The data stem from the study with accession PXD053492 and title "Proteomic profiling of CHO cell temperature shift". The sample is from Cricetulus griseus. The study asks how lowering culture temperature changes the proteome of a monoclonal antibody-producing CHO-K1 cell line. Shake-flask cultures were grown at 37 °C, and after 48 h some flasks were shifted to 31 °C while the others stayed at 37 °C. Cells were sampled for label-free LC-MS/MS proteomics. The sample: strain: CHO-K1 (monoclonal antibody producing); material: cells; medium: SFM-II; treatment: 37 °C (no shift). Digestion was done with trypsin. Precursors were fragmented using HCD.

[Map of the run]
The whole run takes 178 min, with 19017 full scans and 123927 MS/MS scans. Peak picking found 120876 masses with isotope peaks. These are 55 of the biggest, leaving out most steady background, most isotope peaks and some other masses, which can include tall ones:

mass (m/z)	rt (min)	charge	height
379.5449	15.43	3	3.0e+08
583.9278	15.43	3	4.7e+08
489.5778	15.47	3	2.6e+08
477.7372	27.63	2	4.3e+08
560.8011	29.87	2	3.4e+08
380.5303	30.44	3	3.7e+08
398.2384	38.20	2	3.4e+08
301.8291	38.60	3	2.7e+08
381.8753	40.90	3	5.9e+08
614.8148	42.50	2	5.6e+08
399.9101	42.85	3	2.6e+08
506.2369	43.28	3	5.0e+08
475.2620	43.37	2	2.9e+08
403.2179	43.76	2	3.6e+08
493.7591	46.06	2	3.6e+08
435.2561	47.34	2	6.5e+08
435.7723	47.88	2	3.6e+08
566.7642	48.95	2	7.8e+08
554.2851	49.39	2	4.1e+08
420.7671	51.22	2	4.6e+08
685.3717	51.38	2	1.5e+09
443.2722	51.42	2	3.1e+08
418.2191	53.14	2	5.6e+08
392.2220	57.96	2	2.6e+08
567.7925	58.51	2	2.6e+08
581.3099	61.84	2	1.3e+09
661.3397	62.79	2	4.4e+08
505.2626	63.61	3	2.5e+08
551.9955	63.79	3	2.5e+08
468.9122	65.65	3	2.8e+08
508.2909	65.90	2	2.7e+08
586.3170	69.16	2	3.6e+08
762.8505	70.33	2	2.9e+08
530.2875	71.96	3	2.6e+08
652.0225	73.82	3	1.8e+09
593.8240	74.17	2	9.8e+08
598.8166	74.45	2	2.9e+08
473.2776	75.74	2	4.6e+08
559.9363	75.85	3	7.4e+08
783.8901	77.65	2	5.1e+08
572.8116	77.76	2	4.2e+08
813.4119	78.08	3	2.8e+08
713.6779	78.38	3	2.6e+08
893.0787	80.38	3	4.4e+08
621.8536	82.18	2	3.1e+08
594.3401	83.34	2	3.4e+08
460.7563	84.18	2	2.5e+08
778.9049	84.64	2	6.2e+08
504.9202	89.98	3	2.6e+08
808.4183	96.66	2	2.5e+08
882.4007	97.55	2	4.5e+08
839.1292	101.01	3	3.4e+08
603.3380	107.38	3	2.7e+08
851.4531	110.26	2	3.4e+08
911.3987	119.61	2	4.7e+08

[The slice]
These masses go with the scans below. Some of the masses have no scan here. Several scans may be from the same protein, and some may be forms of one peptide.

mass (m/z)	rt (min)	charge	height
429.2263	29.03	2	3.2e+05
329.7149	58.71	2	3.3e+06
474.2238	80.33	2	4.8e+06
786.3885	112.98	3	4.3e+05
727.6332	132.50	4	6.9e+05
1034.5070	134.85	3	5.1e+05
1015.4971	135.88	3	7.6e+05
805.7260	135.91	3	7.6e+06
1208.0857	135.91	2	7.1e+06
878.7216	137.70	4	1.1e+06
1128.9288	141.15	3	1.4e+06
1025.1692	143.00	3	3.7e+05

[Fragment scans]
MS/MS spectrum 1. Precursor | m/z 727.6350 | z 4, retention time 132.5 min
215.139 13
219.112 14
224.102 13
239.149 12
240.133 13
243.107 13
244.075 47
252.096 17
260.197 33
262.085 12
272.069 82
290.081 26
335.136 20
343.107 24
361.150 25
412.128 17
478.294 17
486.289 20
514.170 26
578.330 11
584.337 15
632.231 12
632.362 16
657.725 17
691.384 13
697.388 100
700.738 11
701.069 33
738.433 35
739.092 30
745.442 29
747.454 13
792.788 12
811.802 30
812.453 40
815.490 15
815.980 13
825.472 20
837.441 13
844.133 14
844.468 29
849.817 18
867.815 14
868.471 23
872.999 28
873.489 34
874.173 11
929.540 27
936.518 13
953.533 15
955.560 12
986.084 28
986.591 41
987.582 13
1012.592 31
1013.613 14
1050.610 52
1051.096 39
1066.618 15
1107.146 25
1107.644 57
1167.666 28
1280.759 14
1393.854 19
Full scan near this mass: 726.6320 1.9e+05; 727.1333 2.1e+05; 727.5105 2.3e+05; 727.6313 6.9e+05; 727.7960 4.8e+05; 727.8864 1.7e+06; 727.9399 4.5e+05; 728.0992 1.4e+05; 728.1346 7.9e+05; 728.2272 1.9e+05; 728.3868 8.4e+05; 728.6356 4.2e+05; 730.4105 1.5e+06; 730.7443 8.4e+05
Likeliest peptide: EC[+57.0215]ANGYLELLDHVLLTLQKPNPELK
Conf.: 99%
Runners-up: -
Explained peaks:
260.20  y2
486.29  y4
697.39  y6
825.47  y7
953.53  y8
1066.62  y9
1167.67  y10
584.34  y10 2+
1280.76  y11
1393.85  y12
815.49  y14 2+
873.00  y15 2+
929.54  y16 2+
986.08  y17 2+
657.73  y17 3+
1050.61  y18 2+
700.74  y18 3+
1107.15  y19 2+
738.43  y19 3+
792.79  y20 3+
811.80  y21 3+
849.82  y22 3+
873.49  y23 3+
290.08  b2
936.52  y8-NH3
632.36  y11-NH3 2+
272.07  b2-H2O
343.11  b3-H2O
514.17  b5-H2O
262.09  a2
215.14  LT internal
243.11  ANG internal
335.14  NGY internal
986.59  y17 2+ isotope
1107.64  y19 2+ isotope

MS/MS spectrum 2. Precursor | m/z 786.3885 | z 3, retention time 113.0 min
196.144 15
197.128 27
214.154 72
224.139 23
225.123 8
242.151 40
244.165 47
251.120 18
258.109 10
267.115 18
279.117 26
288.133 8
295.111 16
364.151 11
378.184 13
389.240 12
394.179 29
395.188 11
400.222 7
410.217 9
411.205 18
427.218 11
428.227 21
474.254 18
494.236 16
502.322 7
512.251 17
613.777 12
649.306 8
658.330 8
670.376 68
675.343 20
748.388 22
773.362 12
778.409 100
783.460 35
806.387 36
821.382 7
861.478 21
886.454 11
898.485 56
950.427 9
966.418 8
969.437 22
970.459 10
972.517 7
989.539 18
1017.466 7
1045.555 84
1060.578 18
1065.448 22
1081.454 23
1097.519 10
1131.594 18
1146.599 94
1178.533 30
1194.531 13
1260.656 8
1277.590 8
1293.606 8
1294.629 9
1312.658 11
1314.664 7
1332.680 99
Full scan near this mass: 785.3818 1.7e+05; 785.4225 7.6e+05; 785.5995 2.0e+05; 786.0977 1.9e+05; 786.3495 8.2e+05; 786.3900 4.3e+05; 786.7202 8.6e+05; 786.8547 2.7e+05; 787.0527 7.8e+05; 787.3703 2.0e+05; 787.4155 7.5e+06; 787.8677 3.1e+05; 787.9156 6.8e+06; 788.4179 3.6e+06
Likeliest peptide: KAEAFQMYQEAAQLDMLLEK
Conf.: 99%
Runners-up: -
Explained peaks:
389.24  y3
502.32  y4
748.39  y6
861.48  y7
989.54  y8
1060.58  y9
1131.59  y10
1260.66  y11
400.22  b4
675.34  b6
806.39  b7
969.44  b8
1097.52  b9
613.78  b10 2+
649.31  b11 2+
972.52  y8-NH3
970.46  y16-H2O 2+
658.33  b6-NH3
395.19  b7-NH3 2+
Likely also present: M[+15.9949]FVLDEADEMLSR/2 at m/z 786.35, with b2 295.11, b3 394.18, y7 821.38, y8 950.43, y9 1065.45, y10 1178.53

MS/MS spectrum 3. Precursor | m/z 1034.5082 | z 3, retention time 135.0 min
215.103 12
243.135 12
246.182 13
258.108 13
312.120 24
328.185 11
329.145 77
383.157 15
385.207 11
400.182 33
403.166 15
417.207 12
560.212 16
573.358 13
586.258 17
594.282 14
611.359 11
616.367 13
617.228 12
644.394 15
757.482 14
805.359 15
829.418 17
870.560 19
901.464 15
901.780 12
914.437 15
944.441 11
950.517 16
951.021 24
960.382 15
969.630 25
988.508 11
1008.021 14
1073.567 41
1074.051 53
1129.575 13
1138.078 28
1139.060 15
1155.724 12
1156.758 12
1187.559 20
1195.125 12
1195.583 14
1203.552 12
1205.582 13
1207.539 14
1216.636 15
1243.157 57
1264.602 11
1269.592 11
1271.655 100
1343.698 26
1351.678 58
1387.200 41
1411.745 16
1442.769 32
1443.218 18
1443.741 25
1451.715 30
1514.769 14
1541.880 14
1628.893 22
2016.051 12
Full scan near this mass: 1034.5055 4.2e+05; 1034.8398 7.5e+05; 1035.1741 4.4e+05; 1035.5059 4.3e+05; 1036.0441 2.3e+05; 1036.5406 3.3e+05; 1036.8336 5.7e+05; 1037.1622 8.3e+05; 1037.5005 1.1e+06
Likeliest peptide: AQEAC[+57.0215]GPLEMDSALSVVQNLEKDLQEVK
Conf.: 99%
Runners-up: -
Explained peaks:
246.18  y2
616.37  y5
1343.70  y11
1442.77  y12
1541.88  y13
1628.89  y14
950.52  y17 2+
1008.02  y18 2+
1073.57  y19 2+
1138.08  y20 2+
1243.16  y22 2+
1271.66  y23 2+
1351.68  y24 2+
1387.20  y25 2+
1451.72  y26 2+
329.15  b3
400.18  b4
560.21  b5
617.23  b6
243.14  y4-H2O 2+
1129.58  y20-NH3 2+
1443.22  y26-NH3 2+
312.12  b3-NH3
383.16  b4-NH3
258.11  QE internal
586.26  PLEMD internal
951.02  y17 2+ isotope
Likely also present: VLC[+57.0215]ELADLQDKEVGDGTTSVVIIAAELLK/3 at m/z 1033.88, with y5 573.36, y6 644.39, y7 757.48, y8 870.56, y9 969.63

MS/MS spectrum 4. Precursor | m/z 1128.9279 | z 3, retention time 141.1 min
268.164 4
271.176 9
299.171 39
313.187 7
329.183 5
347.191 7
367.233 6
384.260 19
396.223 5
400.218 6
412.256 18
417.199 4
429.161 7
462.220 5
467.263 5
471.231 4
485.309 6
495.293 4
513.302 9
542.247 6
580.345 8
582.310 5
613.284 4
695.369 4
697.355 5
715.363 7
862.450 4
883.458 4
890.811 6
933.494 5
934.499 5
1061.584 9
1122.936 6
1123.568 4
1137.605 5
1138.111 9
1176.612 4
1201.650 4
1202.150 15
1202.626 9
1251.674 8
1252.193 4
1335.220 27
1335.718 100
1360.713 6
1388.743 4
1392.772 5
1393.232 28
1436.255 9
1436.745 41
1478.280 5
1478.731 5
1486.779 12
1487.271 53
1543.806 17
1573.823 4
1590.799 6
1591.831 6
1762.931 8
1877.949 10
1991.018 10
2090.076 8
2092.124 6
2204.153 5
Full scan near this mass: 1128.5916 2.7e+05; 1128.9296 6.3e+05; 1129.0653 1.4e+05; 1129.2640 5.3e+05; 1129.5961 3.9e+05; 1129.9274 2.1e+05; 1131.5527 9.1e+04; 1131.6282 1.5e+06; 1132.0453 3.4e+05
Likeliest peptide: GVAALTSDPAVQ[+0.9840]AIVLDTASDVLDKASSLIDEAK
Conf.: 95%
Runners-up: -
Explained peaks:
347.19  y3
462.22  y4
862.45  y8
933.49  y9
1061.58  y10
1176.61  y11
1388.74  y13
1590.80  y15
1762.93  y17
1877.95  y18
1991.02  y19
2090.08  y20
1137.61  y22 2+
1202.15  y23 2+
1251.67  y24 2+
1335.72  y26 2+
1393.23  y27 2+
1436.75  y28 2+
1487.27  y29 2+
1543.81  y30 2+
299.17  b4
412.26  b5
513.30  b6
715.36  b8
883.46  b10
329.18  y3-H2O
1486.78  y14-NH3
1573.82  y15-NH3
1478.28  y29-H2O 2+
1478.73  y29-NH3 2+
495.29  b6-H2O
697.36  b8-H2O
271.18  a4
384.26  a5
485.31  a6
1122.94  parent-H2O 3+
268.16  PAV internal
417.20  LTSD internal
934.50  y9 isotope
1138.11  y22 2+ isotope

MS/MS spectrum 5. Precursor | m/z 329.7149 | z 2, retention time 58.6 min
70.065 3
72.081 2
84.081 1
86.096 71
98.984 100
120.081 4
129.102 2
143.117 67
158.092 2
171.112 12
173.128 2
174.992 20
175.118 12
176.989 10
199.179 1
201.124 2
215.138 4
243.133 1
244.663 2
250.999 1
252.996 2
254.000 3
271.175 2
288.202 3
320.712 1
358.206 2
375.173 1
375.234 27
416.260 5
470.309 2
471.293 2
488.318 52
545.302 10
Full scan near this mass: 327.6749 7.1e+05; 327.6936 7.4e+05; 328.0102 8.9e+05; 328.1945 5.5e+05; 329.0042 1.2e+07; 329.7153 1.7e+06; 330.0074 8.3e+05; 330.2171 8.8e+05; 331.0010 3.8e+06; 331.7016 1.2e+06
Likeliest peptide: no confident match

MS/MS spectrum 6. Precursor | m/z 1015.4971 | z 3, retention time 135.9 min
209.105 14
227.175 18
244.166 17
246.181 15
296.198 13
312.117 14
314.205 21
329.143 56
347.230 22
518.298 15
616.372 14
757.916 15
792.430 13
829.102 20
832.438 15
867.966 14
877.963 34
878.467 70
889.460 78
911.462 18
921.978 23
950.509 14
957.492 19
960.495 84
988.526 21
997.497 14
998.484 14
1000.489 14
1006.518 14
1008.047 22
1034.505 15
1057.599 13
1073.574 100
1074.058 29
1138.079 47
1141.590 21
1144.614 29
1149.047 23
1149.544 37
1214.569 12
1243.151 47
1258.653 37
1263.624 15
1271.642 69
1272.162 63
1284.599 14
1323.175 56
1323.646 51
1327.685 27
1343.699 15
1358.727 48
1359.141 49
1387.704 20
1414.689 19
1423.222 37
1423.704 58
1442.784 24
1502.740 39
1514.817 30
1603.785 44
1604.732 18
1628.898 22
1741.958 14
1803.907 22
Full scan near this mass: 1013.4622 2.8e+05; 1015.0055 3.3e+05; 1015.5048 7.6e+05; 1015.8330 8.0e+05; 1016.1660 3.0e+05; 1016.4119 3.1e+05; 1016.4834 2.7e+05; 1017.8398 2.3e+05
Compared with scan 3, the neutral mass is about 57.03 Da lighter. Shared peaks include that scan's y11, y12, y14, y17 2+, y19 2+, y20 2+, y22 2+ and y23 2+. Moved by the same mass, divided by the ion's charge: scan 3's y24 2+ to 1323.18, y26 2+ to 1423.22.
Likeliest peptide: AQEACGPLEMDSALSVVQNLEKDLQEVK
Conf.: 99%
Runners-up: -
Explained peaks:
246.18  y2
616.37  y5
988.53  y8
1343.70  y11
1442.78  y12
1628.90  y14
1741.96  y15
950.51  y17 2+
1008.05  y18 2+
1073.57  y19 2+
1138.08  y20 2+
1243.15  y22 2+
1271.64  y23 2+
1323.18  y24 2+
1423.22  y26 2+
329.14  b3
1414.69  y26-NH3 2+
312.12  b3-NH3
1149.05  b22-NH3 2+
1149.54  b22-NH3 2+ isotope

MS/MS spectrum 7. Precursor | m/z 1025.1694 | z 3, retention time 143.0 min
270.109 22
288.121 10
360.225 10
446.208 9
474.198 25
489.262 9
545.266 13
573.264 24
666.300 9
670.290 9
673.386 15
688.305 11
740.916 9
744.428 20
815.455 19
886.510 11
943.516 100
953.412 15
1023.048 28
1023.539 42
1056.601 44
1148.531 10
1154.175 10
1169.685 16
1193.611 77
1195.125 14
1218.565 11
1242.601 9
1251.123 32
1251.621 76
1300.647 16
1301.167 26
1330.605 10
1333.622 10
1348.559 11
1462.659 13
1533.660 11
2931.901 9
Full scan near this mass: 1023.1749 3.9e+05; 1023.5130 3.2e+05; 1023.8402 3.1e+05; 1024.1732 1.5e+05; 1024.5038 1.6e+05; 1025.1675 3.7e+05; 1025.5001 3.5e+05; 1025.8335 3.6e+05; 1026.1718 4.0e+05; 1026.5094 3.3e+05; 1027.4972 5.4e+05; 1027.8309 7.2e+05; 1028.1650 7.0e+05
Likeliest peptide: GTEWVDPEDPTVIAENELLGAAAAIEAAAK, carrying a sodium ion in place of a proton (+21.982 Da) at an undetermined site
Conf.: 40%
Runners-up: other (60%)
Explained peaks:
360.23  y4
489.26  y5
673.39  y7
744.43  y8
815.46  y9
886.51  y10
943.52  y11
1056.60  y12
1169.69  y13
1023.05  y21 2+
1193.61  y24 2+
1251.12  y25 2+
1300.65  y26 2+
288.12  b3
474.20  b4
573.26  b5
688.31  b6
1242.60  y25-NH3 2+
270.11  b3-H2O
670.29  b6-H2O
1251.62  y25 2+ isotope

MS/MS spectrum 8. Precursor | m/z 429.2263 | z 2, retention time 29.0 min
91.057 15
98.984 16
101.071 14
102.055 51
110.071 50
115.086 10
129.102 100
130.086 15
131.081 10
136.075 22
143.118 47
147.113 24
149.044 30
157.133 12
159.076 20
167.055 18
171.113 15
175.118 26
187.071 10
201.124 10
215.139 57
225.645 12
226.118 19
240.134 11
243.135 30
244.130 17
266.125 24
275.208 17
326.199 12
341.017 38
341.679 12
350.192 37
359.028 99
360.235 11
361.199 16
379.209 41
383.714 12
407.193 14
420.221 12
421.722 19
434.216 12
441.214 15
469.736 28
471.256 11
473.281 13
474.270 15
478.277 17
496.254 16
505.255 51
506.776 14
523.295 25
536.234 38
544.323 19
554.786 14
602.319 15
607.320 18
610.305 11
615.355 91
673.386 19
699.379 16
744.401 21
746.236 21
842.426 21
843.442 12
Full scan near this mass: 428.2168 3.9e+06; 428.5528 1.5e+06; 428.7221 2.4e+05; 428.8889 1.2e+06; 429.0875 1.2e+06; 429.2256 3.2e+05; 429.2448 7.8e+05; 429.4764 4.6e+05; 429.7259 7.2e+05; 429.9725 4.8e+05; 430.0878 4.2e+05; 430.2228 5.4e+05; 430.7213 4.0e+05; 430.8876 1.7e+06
Likeliest peptide: GTPQDLAR
Conf.: 55%
Runners-up: other (45%)
Explained peaks:
175.12  y1
474.27  y4
602.32  y5
699.38  y6
350.19  y6 2+
159.08  b2
341.68  y6-NH3 2+
131.08  a2
420.22  parent-H2O 2+
101.07  imm. Q
Likely also present: LEAAAQVR/2 at m/z 429.24, with b2 243.14, y4 473.28, y5 544.32, y6 615.36, y7 744.40

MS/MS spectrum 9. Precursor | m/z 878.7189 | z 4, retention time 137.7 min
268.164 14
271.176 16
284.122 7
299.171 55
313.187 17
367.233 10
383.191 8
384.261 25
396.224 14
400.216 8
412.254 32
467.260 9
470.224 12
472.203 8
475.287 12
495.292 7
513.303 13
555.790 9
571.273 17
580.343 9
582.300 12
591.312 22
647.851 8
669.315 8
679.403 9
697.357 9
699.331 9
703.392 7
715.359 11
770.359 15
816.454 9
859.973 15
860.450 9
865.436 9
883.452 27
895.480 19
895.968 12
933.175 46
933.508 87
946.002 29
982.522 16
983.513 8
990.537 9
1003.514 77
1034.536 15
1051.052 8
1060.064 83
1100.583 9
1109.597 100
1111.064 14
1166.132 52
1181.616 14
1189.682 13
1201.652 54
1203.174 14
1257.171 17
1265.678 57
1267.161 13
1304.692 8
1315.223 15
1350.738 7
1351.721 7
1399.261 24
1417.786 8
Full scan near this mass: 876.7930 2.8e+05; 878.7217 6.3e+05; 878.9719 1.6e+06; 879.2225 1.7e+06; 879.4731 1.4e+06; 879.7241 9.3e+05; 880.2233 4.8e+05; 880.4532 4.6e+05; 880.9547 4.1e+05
Relative to scan 4, this peptide measures about 127.08 Da heavier. The peaks in common include scan 4's b4, b5, b6, b8 and b10. Moved by the same mass, divided by the ion's charge: scan 4's y23 2+ to 1265.68 (y24 2+ here), y24 2+ to 1315.22 (y25 2+ here), y26 2+ to 1399.26 (y27 2+ here).
Likeliest peptide: GVAALTSDPAVQAIVLDTASDVLDKASSLIDEAKK
Conf.: 99%
Runners-up: -
Explained peaks:
475.29  y4
703.39  y6
990.54  y9
1189.68  y11
1304.69  y12
1417.79  y13
816.45  y15 2+
895.48  y17 2+
946.00  y18 2+
1003.51  y19 2+
1060.06  y20 2+
1109.60  y21 2+
1166.13  y22 2+
1201.65  y23 2+
1265.68  y24 2+
1315.22  y25 2+
1350.74  y26 2+
1399.26  y27 2+
933.18  y27 3+
299.17  b4
412.25  b5
513.30  b6
715.36  b8
883.45  b10
982.52  b11
1181.62  b13
1051.05  y20-H2O 2+
1100.58  y21-H2O 2+
1257.17  y24-NH3 2+
495.29  b6-H2O
697.36  b8-H2O
865.44  b10-H2O
271.18  a4
384.26  a5
268.16  PAV internal
284.12  DPA internal
313.19  QAI internal
383.19  DPAV internal
396.22  PAVQ internal
467.26  PAVQA internal
580.34  PAVQAI internal
933.51  y27 3+ isotope

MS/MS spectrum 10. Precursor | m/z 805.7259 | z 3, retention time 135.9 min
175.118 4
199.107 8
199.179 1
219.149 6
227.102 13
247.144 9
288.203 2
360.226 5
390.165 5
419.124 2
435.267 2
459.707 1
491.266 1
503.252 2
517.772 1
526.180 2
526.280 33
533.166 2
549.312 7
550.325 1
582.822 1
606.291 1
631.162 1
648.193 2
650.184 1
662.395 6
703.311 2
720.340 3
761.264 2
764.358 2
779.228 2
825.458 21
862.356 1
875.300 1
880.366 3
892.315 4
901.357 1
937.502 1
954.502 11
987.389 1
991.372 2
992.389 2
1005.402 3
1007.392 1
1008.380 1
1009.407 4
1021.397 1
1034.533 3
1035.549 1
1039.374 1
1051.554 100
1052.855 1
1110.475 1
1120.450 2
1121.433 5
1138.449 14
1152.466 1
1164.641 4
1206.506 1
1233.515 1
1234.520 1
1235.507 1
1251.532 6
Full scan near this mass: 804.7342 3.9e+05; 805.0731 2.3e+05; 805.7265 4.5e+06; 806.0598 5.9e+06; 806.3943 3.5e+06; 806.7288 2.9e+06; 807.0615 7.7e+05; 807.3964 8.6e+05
Likeliest peptide: VFIMDNC[+57.0215]EELIPEYLNFIR
Conf.: 99%
Runners-up: -
Explained peaks:
175.12  y1
288.20  y2
435.27  y3
549.31  y4
662.40  y5
825.46  y6
954.50  y7
1051.55  y8
526.28  y8 2+
1164.64  y9
582.82  y9 2+
247.14  b2
360.23  b3
491.27  b4
606.29  b5
720.34  b6
880.37  b7
1009.41  b8
1138.45  b9
1251.53  b10
1034.53  y8-NH3
517.77  y8-NH3 2+
703.31  b6-NH3
862.36  b7-H2O
992.39  b8-NH3
1121.43  b9-NH3
1233.52  b10-H2O
219.15  a2
199.11  PE-CO internal
227.10  PE internal
390.17  PEY internal
419.12  C[+57.0215]EE internal
503.25  IPEY internal
533.17  NC[+57.0215]EE internal
764.36  PEYLNF internal
1234.52  b10-H2O isotope

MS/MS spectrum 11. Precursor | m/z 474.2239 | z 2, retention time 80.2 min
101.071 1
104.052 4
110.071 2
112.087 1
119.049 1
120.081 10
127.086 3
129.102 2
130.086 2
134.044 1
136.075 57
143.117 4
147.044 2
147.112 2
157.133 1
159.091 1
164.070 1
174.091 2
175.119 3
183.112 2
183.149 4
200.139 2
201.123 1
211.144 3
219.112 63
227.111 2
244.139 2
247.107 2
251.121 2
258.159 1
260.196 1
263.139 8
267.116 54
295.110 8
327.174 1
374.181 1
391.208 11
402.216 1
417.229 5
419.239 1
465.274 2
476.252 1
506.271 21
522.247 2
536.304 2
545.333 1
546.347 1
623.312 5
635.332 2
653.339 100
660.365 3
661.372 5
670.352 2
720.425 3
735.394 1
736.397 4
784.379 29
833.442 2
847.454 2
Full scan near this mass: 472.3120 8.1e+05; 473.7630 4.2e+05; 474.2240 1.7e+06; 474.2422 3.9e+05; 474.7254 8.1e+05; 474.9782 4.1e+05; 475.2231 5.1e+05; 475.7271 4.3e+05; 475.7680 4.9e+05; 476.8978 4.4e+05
Likeliest peptide: YMFSRPF
Conf.: 99%
Runners-up: -
Explained peaks:
263.14  y2
419.24  y3
506.27  y4
653.34  y5
327.17  y5 2+
784.38  y6
295.11  b2
402.22  y3-NH3
635.33  y5-H2O
267.12  a2
244.14  SR internal
391.21  FSR internal
522.25  MFSR internal
104.05  imm. M
112.09  imm. R-NH3
120.08  imm. F
136.08  imm. Y

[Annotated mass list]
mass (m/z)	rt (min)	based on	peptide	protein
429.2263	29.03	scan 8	GTPQDLAR (uncertain)	Tln1, if the peptide is right
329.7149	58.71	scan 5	unknown	-
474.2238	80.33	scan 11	YMFSRPF	Rpl21
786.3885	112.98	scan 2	KAEAFQMYQEAAQLDMLLEK	Flot1
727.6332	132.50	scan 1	EC[+57.0215]ANGYLELLDHVLLTLQKPNPELK	Tln1
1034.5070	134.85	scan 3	AQEAC[+57.0215]GPLEMDSALSVVQNLEKDLQEVK	Tln1
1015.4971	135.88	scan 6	AQEACGPLEMDSALSVVQNLEKDLQEVK	Tln1
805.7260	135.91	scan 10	VFIMDNC[+57.0215]EELIPEYLNFIR	a variant or close relative of HSP90AA1
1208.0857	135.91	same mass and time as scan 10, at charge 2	VFIMDNC[+57.0215]EELIPEYLNFIR	a variant or close relative of HSP90AA1
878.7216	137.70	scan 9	GVAALTSDPAVQAIVLDTASDVLDKASSLIDEAKK	Tln1
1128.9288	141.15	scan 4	GVAALTSDPAVQ[+0.9840]AIVLDTASDVLDKASSLIDEAK	Tln1
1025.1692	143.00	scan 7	GTEWVDPEDPTVIAENELLGAAAAIEAAAK with a sodium ion in place of a proton (+21.982 Da); the site is not settled (only a guess)	Tln1, if the peptide is right

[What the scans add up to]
- Scans 1, 3, 4, 6 and 9: 4 peptides of Talin 1 (Tln1, A0A8C2MVT2). These scans cover residues 1041-1068, 1137-1171 and 2242-2266 of its 2541 residues. Scans 7 and 8 may belong here too.